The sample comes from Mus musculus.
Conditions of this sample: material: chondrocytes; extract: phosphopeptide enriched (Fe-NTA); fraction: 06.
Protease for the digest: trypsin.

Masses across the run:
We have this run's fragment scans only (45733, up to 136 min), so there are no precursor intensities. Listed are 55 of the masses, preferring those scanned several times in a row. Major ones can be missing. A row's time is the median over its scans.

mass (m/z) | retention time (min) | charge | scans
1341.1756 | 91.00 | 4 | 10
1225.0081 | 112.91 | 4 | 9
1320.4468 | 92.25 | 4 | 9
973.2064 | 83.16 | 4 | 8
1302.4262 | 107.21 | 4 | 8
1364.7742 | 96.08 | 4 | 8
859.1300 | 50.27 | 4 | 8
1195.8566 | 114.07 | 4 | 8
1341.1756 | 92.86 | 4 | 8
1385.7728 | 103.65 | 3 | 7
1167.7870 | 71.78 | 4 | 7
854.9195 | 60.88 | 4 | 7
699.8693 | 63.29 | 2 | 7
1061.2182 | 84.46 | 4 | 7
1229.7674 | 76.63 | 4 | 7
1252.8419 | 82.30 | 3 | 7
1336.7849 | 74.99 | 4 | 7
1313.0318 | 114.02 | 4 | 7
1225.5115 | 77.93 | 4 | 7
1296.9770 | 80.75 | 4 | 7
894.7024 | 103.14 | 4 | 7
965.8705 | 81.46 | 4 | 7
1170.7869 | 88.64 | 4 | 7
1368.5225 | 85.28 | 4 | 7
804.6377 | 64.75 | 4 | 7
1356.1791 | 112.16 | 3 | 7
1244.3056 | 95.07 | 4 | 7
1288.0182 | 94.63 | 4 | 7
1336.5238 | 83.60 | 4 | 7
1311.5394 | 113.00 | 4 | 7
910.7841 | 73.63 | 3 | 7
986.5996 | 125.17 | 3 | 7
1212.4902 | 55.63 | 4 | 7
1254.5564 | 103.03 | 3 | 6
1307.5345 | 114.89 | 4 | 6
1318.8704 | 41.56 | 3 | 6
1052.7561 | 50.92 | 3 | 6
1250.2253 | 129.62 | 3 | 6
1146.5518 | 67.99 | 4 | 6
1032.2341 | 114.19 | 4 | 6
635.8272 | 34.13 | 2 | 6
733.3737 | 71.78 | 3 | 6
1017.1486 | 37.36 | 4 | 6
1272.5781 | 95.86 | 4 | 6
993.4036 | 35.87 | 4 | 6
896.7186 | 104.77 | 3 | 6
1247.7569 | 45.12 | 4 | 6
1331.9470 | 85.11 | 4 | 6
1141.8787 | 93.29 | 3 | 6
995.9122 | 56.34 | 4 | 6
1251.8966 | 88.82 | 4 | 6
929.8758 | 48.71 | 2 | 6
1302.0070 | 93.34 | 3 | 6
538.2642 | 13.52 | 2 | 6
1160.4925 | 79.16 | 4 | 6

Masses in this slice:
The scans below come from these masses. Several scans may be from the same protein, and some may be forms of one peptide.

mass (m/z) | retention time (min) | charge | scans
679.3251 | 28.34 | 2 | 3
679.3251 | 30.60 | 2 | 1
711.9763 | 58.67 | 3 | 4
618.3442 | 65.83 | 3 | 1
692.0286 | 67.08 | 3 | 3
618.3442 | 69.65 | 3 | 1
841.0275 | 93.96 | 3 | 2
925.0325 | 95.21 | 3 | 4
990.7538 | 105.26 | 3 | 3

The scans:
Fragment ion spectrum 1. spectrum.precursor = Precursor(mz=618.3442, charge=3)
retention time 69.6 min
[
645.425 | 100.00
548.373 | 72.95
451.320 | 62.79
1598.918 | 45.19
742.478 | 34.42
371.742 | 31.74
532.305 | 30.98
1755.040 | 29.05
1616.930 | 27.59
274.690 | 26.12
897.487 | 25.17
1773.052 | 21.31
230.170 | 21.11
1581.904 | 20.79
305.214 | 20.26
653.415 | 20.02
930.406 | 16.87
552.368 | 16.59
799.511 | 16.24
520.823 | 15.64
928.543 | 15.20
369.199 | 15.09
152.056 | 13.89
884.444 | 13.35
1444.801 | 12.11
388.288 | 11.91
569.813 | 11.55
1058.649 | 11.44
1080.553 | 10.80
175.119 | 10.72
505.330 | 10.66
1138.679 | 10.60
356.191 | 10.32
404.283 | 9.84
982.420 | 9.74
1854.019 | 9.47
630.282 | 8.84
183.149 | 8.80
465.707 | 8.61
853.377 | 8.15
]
Candidates, best first:
* [+304.2071]-RSS[+79.9663]PIFQTTK[+304.2071] (0.75)
* [+304.2071]-RS[+79.9663]SPIFQTTK[+304.2071] (0.15)
The doubt is over which residue is modified.
From: Nuclear factor of activated T-cells 5 (Nfat5, Q9WV30)
Identified fragments for the first candidate:
[
645.425 | 100.00 = ?
548.373 | 72.95 = ?
451.320 | 62.79 = y1
1598.918 | 45.19 = ?
742.478 | 34.42 = ?
371.742 | 31.74 = ?
532.305 | 30.98 = ?
1755.040 | 29.05 = ?
1616.930 | 27.59 = ?
274.690 | 26.12 = ?
897.487 | 25.17 = ?
1773.052 | 21.31 = ?
230.170 | 21.11 = ?
1581.904 | 20.79 = ?
305.214 | 20.26 = cleaved tag
653.415 | 20.02 = y3
930.406 | 16.87 = ?
552.368 | 16.59 = y2
799.511 | 16.24 = ?
520.823 | 15.64 = ?
928.543 | 15.20 = y5
369.199 | 15.09 = ?
152.056 | 13.89 = ?
884.444 | 13.35 = ?
1444.801 | 12.11 = ?
388.288 | 11.91 = ?
569.813 | 11.55 = ?
1058.649 | 11.44 = ?
1080.553 | 10.80 = ?
175.119 | 10.72 = ?
505.330 | 10.66 = ?
1138.679 | 10.60 = y7
356.191 | 10.32 = ?
404.283 | 9.84 = ?
982.420 | 9.74 = ?
1854.019 | 9.47 = ?
630.282 | 8.84 = ?
183.149 | 8.80 = ?
465.707 | 8.61 = ?
853.377 | 8.15 = ?
]

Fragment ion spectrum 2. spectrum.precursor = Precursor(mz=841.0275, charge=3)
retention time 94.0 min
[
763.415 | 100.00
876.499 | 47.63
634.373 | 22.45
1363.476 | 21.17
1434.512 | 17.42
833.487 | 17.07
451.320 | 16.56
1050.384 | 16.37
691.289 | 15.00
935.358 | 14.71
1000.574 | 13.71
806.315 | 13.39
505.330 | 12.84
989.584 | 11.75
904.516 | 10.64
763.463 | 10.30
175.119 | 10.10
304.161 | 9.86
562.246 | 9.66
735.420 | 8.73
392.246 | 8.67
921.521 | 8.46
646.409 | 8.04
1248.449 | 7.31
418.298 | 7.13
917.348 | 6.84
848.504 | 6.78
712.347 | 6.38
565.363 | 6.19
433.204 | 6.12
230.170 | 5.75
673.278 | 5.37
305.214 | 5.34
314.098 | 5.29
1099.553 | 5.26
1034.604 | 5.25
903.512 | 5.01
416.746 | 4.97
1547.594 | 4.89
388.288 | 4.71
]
Candidates, best first:
* [+304.2071]-SIEEILADS[+79.9663]EDEDEEEER (0.99)
From: RRP12-like protein (Rrp12, Q6P5B0)
Identified fragments:
[
763.415 | 100.00 = b4
876.499 | 47.63 = b5
634.373 | 22.45 = b3
1363.476 | 21.17 = y11-H3PO4
1434.512 | 17.42 = y12-H3PO4
833.487 | 17.07 = ?
451.320 | 16.56 = ?
1050.384 | 16.37 = y8
691.289 | 15.00 = y5
935.358 | 14.71 = y7
1000.574 | 13.71 = ?
806.315 | 13.39 = y6
505.330 | 12.84 = b2
989.584 | 11.75 = b6
904.516 | 10.64 = ?
763.463 | 10.30 = ?
175.119 | 10.10 = y1
304.161 | 9.86 = y2
562.246 | 9.66 = y4
735.420 | 8.73 = a4
392.246 | 8.67 = b1
921.521 | 8.46 = ?
646.409 | 8.04 = ?
1248.449 | 7.31 = y10-H3PO4
418.298 | 7.13 = ?
917.348 | 6.84 = y7-H2O
848.504 | 6.78 = a5
712.347 | 6.38 = ?
565.363 | 6.19 = ?
433.204 | 6.12 = y3
230.170 | 5.75 = ?
673.278 | 5.37 = y5-H2O
305.214 | 5.34 = cleaved tag
314.098 | 5.29 = ?
1099.553 | 5.26 = ?
1034.604 | 5.25 = ?
903.512 | 5.01 = ?
416.746 | 4.97 = ?
1547.594 | 4.89 = y13-H3PO4
388.288 | 4.71 = ?
]

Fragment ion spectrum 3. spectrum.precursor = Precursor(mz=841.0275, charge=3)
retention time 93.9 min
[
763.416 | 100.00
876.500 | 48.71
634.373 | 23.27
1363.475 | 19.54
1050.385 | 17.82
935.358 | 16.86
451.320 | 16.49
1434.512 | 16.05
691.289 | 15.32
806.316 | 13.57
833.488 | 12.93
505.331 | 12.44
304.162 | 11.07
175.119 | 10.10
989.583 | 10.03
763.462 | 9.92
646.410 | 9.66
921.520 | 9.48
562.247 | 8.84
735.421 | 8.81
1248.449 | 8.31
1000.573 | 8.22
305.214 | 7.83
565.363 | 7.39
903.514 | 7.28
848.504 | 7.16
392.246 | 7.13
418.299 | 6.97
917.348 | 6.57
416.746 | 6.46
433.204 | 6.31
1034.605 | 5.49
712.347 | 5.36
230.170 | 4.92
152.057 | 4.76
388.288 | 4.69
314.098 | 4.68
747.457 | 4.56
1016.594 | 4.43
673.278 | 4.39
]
Same precursor as scan 2 and at about the same time. The peaks in common include scan 2's y1, y2, y3, y4, y5, y6, y7 and y8.
Candidates, best first:
* [+304.2071]-SIEEILADS[+79.9663]EDEDEEEER (0.99)
From: RRP12-like protein (Rrp12, Q6P5B0)
Identified fragments:
[
763.416 | 100.00 = b4
876.500 | 48.71 = b5
634.373 | 23.27 = b3
1363.475 | 19.54 = y11-H3PO4
1050.385 | 17.82 = y8
935.358 | 16.86 = y7
451.320 | 16.49 = ?
1434.512 | 16.05 = y12-H3PO4
691.289 | 15.32 = y5
806.316 | 13.57 = y6
833.488 | 12.93 = ?
505.331 | 12.44 = b2
304.162 | 11.07 = y2
175.119 | 10.10 = y1
989.583 | 10.03 = b6
763.462 | 9.92 = ?
646.410 | 9.66 = ?
921.520 | 9.48 = ?
562.247 | 8.84 = y4
735.421 | 8.81 = a4
1248.449 | 8.31 = y10-H3PO4
1000.573 | 8.22 = ?
305.214 | 7.83 = cleaved tag
565.363 | 7.39 = ?
903.514 | 7.28 = ?
848.504 | 7.16 = a5
392.246 | 7.13 = b1
418.299 | 6.97 = ?
917.348 | 6.57 = y7-H2O
416.746 | 6.46 = ?
433.204 | 6.31 = y3
1034.605 | 5.49 = ?
712.347 | 5.36 = ?
230.170 | 4.92 = ?
152.057 | 4.76 = ?
388.288 | 4.69 = ?
314.098 | 4.68 = ?
747.457 | 4.56 = ?
1016.594 | 4.43 = ?
673.278 | 4.39 = y5-H2O
]

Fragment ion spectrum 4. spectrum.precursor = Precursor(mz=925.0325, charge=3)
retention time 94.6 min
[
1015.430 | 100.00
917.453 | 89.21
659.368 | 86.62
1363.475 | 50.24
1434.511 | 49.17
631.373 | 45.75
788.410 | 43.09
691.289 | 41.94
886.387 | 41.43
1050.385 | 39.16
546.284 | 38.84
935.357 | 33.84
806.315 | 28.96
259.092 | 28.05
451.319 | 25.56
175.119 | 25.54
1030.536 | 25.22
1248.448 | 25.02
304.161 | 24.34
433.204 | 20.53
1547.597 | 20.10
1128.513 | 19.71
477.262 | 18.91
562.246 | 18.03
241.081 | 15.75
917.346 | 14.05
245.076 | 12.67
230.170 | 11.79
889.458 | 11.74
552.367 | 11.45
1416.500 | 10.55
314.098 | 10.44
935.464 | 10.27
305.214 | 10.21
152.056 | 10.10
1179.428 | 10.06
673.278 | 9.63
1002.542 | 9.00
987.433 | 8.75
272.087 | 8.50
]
Against scan 2, this peptide measures about 252.01 Da heavier. Shared peaks include scan 2's y1, y2, y3, y4, y5, y6, y7 and y8. Moved by the same mass: that scan's b3 to 886.387 (b5 here), b4 to 1015.430 (b6 here), b5 to 1128.513 (b7 here).
Candidates, best first:
* [+304.2071]-GDS[+79.9663]IEEILADS[+79.9663]EDEDEEEER (0.99)
From: RRP12-like protein (Rrp12, Q6P5B0)
Identified fragments:
[
1015.430 | 100.00 = b6
917.453 | 89.21 = b6-H3PO4
659.368 | 86.62 = b4-H3PO4
1363.475 | 50.24 = y11-H3PO4
1434.511 | 49.17 = y12-H3PO4
631.373 | 45.75 = ?
788.410 | 43.09 = b5-H3PO4
691.289 | 41.94 = y5
886.387 | 41.43 = b5
1050.385 | 39.16 = y8
546.284 | 38.84 = b3-H3PO4
935.357 | 33.84 = y7
806.315 | 28.96 = y6
259.092 | 28.05 = internal EE
451.319 | 25.56 = ?
175.119 | 25.54 = y1
1030.536 | 25.22 = b7-H3PO4
1248.448 | 25.02 = y10-H3PO4
304.161 | 24.34 = y2
433.204 | 20.53 = y3
1547.597 | 20.10 = y13-H3PO4
1128.513 | 19.71 = b7
477.262 | 18.91 = b2
562.246 | 18.03 = y4
241.081 | 15.75 = internal EE-H2O
917.346 | 14.05 = y7-H2O
245.076 | 12.67 = internal ED
230.170 | 11.79 = ?
889.458 | 11.74 = ?
552.367 | 11.45 = ?
1416.500 | 10.55 = ?
314.098 | 10.44 = ?
935.464 | 10.27 = ?
305.214 | 10.21 = cleaved tag
152.056 | 10.10 = ?
1179.428 | 10.06 = y9
673.278 | 9.63 = y5-H2O
1002.542 | 9.00 = ?
987.433 | 8.75 = a6
272.087 | 8.50 = ?
]

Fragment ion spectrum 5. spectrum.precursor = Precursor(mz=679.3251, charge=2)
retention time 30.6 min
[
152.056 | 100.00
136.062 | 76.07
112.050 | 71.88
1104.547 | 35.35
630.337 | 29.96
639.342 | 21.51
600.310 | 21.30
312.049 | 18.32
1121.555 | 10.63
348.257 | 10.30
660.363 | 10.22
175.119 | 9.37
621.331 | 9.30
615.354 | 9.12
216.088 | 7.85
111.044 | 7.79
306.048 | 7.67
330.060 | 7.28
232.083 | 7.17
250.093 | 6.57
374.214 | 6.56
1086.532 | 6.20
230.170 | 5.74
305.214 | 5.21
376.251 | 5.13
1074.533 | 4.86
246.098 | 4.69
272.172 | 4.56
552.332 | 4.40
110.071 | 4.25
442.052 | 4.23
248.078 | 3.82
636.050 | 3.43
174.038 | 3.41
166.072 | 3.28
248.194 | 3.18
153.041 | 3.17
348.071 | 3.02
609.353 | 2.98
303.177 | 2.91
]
Candidates, best first:
* [+304.2071]-AAGSS[+79.9663]PEAGAR (0.80)
* [+304.2071]-AAGS[+79.9663]SPEAGAR (0.20)
The doubt is over which residue is modified.
From: Disintegrin and metalloproteinase domain-containing protein 19 (Adam19, O35674)
Identified fragments for the first candidate:
[
152.056 | 100.00 = ?
136.062 | 76.07 = ?
112.050 | 71.88 = ?
1104.547 | 35.35 = ?
630.337 | 29.96 = p-H3PO4++
639.342 | 21.51 = ?
600.310 | 21.30 = y6
312.049 | 18.32 = ?
1121.555 | 10.63 = ?
348.257 | 10.30 = a1
660.363 | 10.22 = b5-H3PO4
175.119 | 9.37 = y1
621.331 | 9.30 = ?
615.354 | 9.12 = ?
216.088 | 7.85 = ?
111.044 | 7.79 = ?
306.048 | 7.67 = ?
330.060 | 7.28 = ?
232.083 | 7.17 = ?
250.093 | 6.57 = ?
374.214 | 6.56 = y4
1086.532 | 6.20 = ?
230.170 | 5.74 = ?
305.214 | 5.21 = cleaved tag
376.251 | 5.13 = b1
1074.533 | 4.86 = ?
246.098 | 4.69 = ?
272.172 | 4.56 = ?
552.332 | 4.40 = ?
110.071 | 4.25 = ?
442.052 | 4.23 = ?
248.078 | 3.82 = ?
636.050 | 3.43 = ?
174.038 | 3.41 = ?
166.072 | 3.28 = ?
248.194 | 3.18 = ?
153.041 | 3.17 = ?
348.071 | 3.02 = ?
609.353 | 2.98 = ?
303.177 | 2.91 = y3
]

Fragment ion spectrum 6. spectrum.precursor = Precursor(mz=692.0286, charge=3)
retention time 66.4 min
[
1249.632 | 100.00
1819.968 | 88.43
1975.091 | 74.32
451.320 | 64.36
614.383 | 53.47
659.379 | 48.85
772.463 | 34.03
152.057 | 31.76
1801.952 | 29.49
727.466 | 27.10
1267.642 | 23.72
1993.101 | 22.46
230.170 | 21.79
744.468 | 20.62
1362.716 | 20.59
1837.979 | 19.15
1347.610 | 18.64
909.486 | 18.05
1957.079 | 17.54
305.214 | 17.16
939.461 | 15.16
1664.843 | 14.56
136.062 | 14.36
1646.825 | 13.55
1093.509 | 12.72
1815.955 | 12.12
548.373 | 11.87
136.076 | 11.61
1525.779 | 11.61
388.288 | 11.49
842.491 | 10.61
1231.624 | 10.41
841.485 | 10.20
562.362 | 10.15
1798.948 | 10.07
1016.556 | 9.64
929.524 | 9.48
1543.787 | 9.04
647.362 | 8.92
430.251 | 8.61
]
Candidates, best first:
* [+304.2071]-RES[+79.9663]LSTSSDLYK[+304.2071] (0.85)
* [+304.2071]-RESLS[+79.9663]TSSDLYK[+304.2071] (0.15)
The doubt is over which residue is modified.
From: Pumilio homolog 2 (Pum2, Q80U58)
Identified fragments for the first candidate:
[
1249.632 | 100.00 = b9-H3PO4
1819.968 | 88.43 = ?
1975.091 | 74.32 = ?
451.320 | 64.36 = y1
614.383 | 53.47 = y2
659.379 | 48.85 = ?
772.463 | 34.03 = b4-H3PO4
152.057 | 31.76 = ?
1801.952 | 29.49 = ?
727.466 | 27.10 = y3
1267.642 | 23.72 = ?
1993.101 | 22.46 = ?
230.170 | 21.79 = ?
744.468 | 20.62 = ?
1362.716 | 20.59 = b10-H3PO4
1837.979 | 19.15 = ?
1347.610 | 18.64 = b9
909.486 | 18.05 = ?
1957.079 | 17.54 = ?
305.214 | 17.16 = cleaved tag
939.461 | 15.16 = b5-H2O
1664.843 | 14.56 = ?
136.062 | 14.36 = ?
1646.825 | 13.55 = ?
1093.509 | 12.72 = ?
1815.955 | 12.12 = ?
548.373 | 11.87 = ?
136.076 | 11.61 = imm Y
1525.779 | 11.61 = b11-H3PO4
388.288 | 11.49 = ?
842.491 | 10.61 = y4
1231.624 | 10.41 = ?
841.485 | 10.20 = ?
562.362 | 10.15 = a2
1798.948 | 10.07 = ?
1016.556 | 9.64 = y6
929.524 | 9.48 = y5
1543.787 | 9.04 = ?
647.362 | 8.92 = ?
430.251 | 8.61 = b5-H3PO4++
]

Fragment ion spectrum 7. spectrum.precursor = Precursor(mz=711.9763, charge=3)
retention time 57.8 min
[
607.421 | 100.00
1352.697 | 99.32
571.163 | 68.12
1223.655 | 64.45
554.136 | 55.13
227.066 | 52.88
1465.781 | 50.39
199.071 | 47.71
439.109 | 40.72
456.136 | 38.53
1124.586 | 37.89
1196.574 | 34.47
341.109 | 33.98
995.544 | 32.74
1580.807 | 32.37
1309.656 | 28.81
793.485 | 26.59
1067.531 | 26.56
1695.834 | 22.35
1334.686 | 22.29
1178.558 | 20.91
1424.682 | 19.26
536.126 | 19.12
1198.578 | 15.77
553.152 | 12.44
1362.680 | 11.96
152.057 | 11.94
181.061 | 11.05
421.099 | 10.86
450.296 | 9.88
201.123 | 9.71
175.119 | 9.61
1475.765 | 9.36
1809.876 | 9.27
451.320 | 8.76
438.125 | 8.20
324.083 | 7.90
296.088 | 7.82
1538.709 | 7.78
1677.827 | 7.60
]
Candidates, best first:
* [+42.0106]-S[+79.9663]DNDDIEVESDADK[+304.2071]R (0.99)
From: Isoform 2 of Protein max (Max, P28574-2)
Identified fragments:
[
607.421 | 100.00 = y2
1352.697 | 99.32 = y9
571.163 | 68.12 = b5-H3PO4
1223.655 | 64.45 = y8
554.136 | 55.13 = ?
227.066 | 52.88 = b2-H3PO4
1465.781 | 50.39 = y10
199.071 | 47.71 = ?
439.109 | 40.72 = ?
456.136 | 38.53 = b4-H3PO4
1124.586 | 37.89 = y7
1196.574 | 34.47 = ?
341.109 | 33.98 = b3-H3PO4
995.544 | 32.74 = y6
1580.807 | 32.37 = y11
1309.656 | 28.81 = ?
793.485 | 26.59 = y4
1067.531 | 26.56 = ?
1695.834 | 22.35 = y12
1334.686 | 22.29 = y9-H2O
1178.558 | 20.91 = ?
1424.682 | 19.26 = ?
536.126 | 19.12 = ?
1198.578 | 15.77 = ?
553.152 | 12.44 = ?
1362.680 | 11.96 = ?
152.057 | 11.94 = ?
181.061 | 11.05 = ?
421.099 | 10.86 = ?
450.296 | 9.88 = ?
201.123 | 9.71 = ?
175.119 | 9.61 = y1
1475.765 | 9.36 = ?
1809.876 | 9.27 = y13
451.320 | 8.76 = ?
438.125 | 8.20 = ?
324.083 | 7.90 = ?
296.088 | 7.82 = ?
1538.709 | 7.78 = ?
1677.827 | 7.60 = y12-H2O
]

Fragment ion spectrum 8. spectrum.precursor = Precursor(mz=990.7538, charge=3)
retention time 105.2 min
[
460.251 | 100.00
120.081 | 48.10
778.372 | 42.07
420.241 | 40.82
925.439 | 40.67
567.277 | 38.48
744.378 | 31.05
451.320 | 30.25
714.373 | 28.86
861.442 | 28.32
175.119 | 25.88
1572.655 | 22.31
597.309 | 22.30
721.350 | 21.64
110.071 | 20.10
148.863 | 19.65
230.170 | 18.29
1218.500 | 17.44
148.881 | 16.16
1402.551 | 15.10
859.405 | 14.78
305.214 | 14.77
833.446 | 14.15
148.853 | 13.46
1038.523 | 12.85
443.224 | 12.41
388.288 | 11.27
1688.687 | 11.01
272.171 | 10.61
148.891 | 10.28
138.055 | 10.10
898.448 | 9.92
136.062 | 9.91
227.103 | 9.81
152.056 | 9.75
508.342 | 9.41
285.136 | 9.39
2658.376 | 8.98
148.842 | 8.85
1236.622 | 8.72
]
Candidates, best first:
* [+304.2071]-DM[+15.9949]PGGFLFDGLS[+79.9663]DDEDDFHPSTR (0.99)
From: Ubiquitin-like protein 7 (Ubl7, Q91W67)
Identified fragments:
[
460.251 | 100.00 = y4
120.081 | 48.10 = imm F
778.372 | 42.07 = b5
420.241 | 40.82 = b1
925.439 | 40.67 = b6
567.277 | 38.48 = b2
744.378 | 31.05 = y6
451.320 | 30.25 = ?
714.373 | 28.86 = b5-CH4SO
861.442 | 28.32 = b6-CH4SO
175.119 | 25.88 = y1
1572.655 | 22.31 = y14-H3PO4
597.309 | 22.30 = y5
721.350 | 21.64 = b4
110.071 | 20.10 = imm H
148.863 | 19.65 = ?
230.170 | 18.29 = ?
1218.500 | 17.44 = y10
148.881 | 16.16 = ?
1402.551 | 15.10 = y12-H3PO4
859.405 | 14.78 = y7
305.214 | 14.77 = cleaved tag
833.446 | 14.15 = ?
148.853 | 13.46 = ?
1038.523 | 12.85 = b7
443.224 | 12.41 = y4-NH3
388.288 | 11.27 = ?
1688.687 | 11.01 = ?
272.171 | 10.61 = ?
148.891 | 10.28 = ?
138.055 | 10.10 = ?
898.448 | 9.92 = ?
136.062 | 9.91 = ?
227.103 | 9.81 = ?
152.056 | 9.75 = ?
508.342 | 9.41 = ?
285.136 | 9.39 = internal FH
2658.376 | 8.98 = ?
148.842 | 8.85 = ?
1236.622 | 8.72 = b9-CH4SO
]

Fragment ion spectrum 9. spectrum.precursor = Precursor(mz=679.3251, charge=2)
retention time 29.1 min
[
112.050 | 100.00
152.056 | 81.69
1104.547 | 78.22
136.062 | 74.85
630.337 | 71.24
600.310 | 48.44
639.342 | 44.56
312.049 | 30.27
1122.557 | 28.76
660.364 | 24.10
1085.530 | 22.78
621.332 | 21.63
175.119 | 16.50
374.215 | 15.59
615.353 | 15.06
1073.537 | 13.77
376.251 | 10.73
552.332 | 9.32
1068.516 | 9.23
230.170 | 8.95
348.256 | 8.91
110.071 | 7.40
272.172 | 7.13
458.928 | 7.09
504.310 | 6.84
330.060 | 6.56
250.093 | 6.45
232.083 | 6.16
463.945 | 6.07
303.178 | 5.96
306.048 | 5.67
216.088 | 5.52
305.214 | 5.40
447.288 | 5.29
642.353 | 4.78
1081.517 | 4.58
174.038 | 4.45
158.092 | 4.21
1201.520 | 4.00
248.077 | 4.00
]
Candidates, best first:
* [+304.2071]-AAGSS[+79.9663]PEAGAR (0.80)
* [+304.2071]-AAGS[+79.9663]SPEAGAR (0.15)
The doubt is over which residue is modified.
From: Disintegrin and metalloproteinase domain-containing protein 19 (Adam19, O35674)
Identified fragments for the first candidate:
[
112.050 | 100.00 = ?
152.056 | 81.69 = ?
1104.547 | 78.22 = ?
136.062 | 74.85 = ?
630.337 | 71.24 = p-H3PO4++
600.310 | 48.44 = y6
639.342 | 44.56 = ?
312.049 | 30.27 = ?
1122.557 | 28.76 = ?
660.364 | 24.10 = b5-H3PO4
1085.530 | 22.78 = ?
621.332 | 21.63 = ?
175.119 | 16.50 = y1
374.215 | 15.59 = y4
615.353 | 15.06 = ?
1073.537 | 13.77 = ?
376.251 | 10.73 = b1
552.332 | 9.32 = ?
1068.516 | 9.23 = ?
230.170 | 8.95 = ?
348.256 | 8.91 = a1
110.071 | 7.40 = ?
272.172 | 7.13 = ?
458.928 | 7.09 = ?
504.310 | 6.84 = b3
330.060 | 6.56 = ?
250.093 | 6.45 = ?
232.083 | 6.16 = ?
463.945 | 6.07 = ?
303.178 | 5.96 = y3
306.048 | 5.67 = ?
216.088 | 5.52 = ?
305.214 | 5.40 = cleaved tag
447.288 | 5.29 = b2
642.353 | 4.78 = ?
1081.517 | 4.58 = ?
174.038 | 4.45 = ?
158.092 | 4.21 = y1-NH3
1201.520 | 4.00 = ?
248.077 | 4.00 = ?
]

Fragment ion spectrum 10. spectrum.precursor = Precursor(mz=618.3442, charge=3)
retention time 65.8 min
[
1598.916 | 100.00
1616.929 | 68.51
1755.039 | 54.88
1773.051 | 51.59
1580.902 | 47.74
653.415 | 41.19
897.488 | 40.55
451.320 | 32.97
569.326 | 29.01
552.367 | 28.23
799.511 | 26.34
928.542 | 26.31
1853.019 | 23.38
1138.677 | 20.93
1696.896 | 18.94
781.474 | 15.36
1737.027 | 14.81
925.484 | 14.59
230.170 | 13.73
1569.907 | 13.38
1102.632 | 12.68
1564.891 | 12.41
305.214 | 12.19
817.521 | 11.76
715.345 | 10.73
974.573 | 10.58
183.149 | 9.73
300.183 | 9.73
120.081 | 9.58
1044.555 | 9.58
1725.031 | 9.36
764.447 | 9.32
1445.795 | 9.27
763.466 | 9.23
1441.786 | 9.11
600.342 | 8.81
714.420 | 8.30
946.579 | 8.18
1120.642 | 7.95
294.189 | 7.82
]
Candidates, best first:
* [+304.2071]-RSS[+79.9663]PIFQTTK[+304.2071] (0.75)
* [+304.2071]-RS[+79.9663]SPIFQTTK[+304.2071] (0.20)
The doubt is over which residue is modified.
From: Nuclear factor of activated T-cells 5 (Nfat5, Q9WV30)
Identified fragments for the first candidate:
[
1598.916 | 100.00 = ?
1616.929 | 68.51 = ?
1755.039 | 54.88 = ?
1773.051 | 51.59 = ?
1580.902 | 47.74 = ?
653.415 | 41.19 = y3
897.488 | 40.55 = a5
451.320 | 32.97 = y1
569.326 | 29.01 = ?
552.367 | 28.23 = y2
799.511 | 26.34 = ?
928.542 | 26.31 = y5
1853.019 | 23.38 = p
1138.677 | 20.93 = y7
1696.896 | 18.94 = ?
781.474 | 15.36 = y4
1737.027 | 14.81 = ?
925.484 | 14.59 = b5
230.170 | 13.73 = ?
1569.907 | 13.38 = ?
1102.632 | 12.68 = b7-H3PO4
1564.891 | 12.41 = ?
305.214 | 12.19 = cleaved tag
817.521 | 11.76 = ?
715.345 | 10.73 = b3
974.573 | 10.58 = b6-H3PO4
183.149 | 9.73 = ?
300.183 | 9.73 = ?
120.081 | 9.58 = imm F
1044.555 | 9.58 = ?
1725.031 | 9.36 = ?
764.447 | 9.32 = y4-NH3
1445.795 | 9.27 = ?
763.466 | 9.23 = y4-H2O
1441.786 | 9.11 = ?
600.342 | 8.81 = ?
714.420 | 8.30 = b4-H3PO4
946.579 | 8.18 = ?
1120.642 | 7.95 = ?
294.189 | 7.82 = ?
]

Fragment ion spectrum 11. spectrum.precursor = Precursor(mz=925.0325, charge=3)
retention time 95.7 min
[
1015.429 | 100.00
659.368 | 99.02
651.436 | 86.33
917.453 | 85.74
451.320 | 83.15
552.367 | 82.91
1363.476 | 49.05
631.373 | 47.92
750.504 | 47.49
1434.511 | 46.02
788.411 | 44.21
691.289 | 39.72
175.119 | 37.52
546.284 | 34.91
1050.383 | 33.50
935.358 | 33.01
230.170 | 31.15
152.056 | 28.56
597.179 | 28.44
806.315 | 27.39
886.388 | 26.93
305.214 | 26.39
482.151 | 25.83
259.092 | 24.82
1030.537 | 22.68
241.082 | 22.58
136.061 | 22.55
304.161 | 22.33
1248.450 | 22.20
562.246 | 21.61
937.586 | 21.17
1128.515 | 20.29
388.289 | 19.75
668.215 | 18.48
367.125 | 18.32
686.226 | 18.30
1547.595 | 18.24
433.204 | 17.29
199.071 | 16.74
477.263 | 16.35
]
The same precursor as scan 4. The peaks in common include scan 4's y1, y2, y3, y4, y5, y6, y7 and y8.
Candidates, best first:
* [+304.2071]-GDS[+79.9663]IEEILADS[+79.9663]EDEDEEEER (0.99)
From: RRP12-like protein (Rrp12, Q6P5B0)
Identified fragments:
[
1015.429 | 100.00 = b6
659.368 | 99.02 = b4-H3PO4
651.436 | 86.33 = ?
917.453 | 85.74 = b6-H3PO4
451.320 | 83.15 = ?
552.367 | 82.91 = ?
1363.476 | 49.05 = y11-H3PO4
631.373 | 47.92 = ?
750.504 | 47.49 = ?
1434.511 | 46.02 = y12-H3PO4
788.411 | 44.21 = b5-H3PO4
691.289 | 39.72 = y5
175.119 | 37.52 = y1
546.284 | 34.91 = b3-H3PO4
1050.383 | 33.50 = y8
935.358 | 33.01 = y7
230.170 | 31.15 = ?
152.056 | 28.56 = ?
597.179 | 28.44 = ?
806.315 | 27.39 = y6
886.388 | 26.93 = b5
305.214 | 26.39 = cleaved tag
482.151 | 25.83 = ?
259.092 | 24.82 = internal EE
1030.537 | 22.68 = b7-H3PO4
241.082 | 22.58 = internal EE-H2O
136.061 | 22.55 = ?
304.161 | 22.33 = y2
1248.450 | 22.20 = y10-H3PO4
562.246 | 21.61 = y4
937.586 | 21.17 = ?
1128.515 | 20.29 = b7
388.289 | 19.75 = ?
668.215 | 18.48 = ?
367.125 | 18.32 = ?
686.226 | 18.30 = ?
1547.595 | 18.24 = y13-H3PO4
433.204 | 17.29 = y3
199.071 | 16.74 = ?
477.263 | 16.35 = b2
]

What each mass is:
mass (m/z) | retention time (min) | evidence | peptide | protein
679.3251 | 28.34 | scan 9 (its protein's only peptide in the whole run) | [+304.2071]-AAGSS[+79.9663]PEAGAR (site uncertain) | Adam19 (rests on one peptide)
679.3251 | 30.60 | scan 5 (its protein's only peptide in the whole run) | [+304.2071]-AAGSS[+79.9663]PEAGAR (site uncertain) | Adam19 (rests on one peptide)
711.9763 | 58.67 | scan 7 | [+42.0106]-S[+79.9663]DNDDIEVESDADK[+304.2071]R | Max
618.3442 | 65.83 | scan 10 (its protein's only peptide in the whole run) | [+304.2071]-RSS[+79.9663]PIFQTTK[+304.2071] (site uncertain) | Nfat5 (rests on one peptide)
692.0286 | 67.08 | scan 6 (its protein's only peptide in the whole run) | [+304.2071]-RES[+79.9663]LSTSSDLYK[+304.2071] (site uncertain) | Pum2 (rests on one peptide)
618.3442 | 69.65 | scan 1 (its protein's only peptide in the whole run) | [+304.2071]-RSS[+79.9663]PIFQTTK[+304.2071] (site uncertain) | Nfat5 (rests on one peptide)
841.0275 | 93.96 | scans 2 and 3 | [+304.2071]-SIEEILADS[+79.9663]EDEDEEEER | Rrp12
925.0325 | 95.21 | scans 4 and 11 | [+304.2071]-GDS[+79.9663]IEEILADS[+79.9663]EDEDEEEER | Rrp12
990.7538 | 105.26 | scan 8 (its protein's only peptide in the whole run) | [+304.2071]-DM[+15.9949]PGGFLFDGLS[+79.9663]DDEDDFHPSTR | Ubl7 (rests on one peptide)

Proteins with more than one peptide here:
- Scans 2, 3, 4 and 11: 2 peptides of RRP12-like protein (Rrp12, Q6P5B0). These scans cover residues 1071-1090 of its 1295 residues.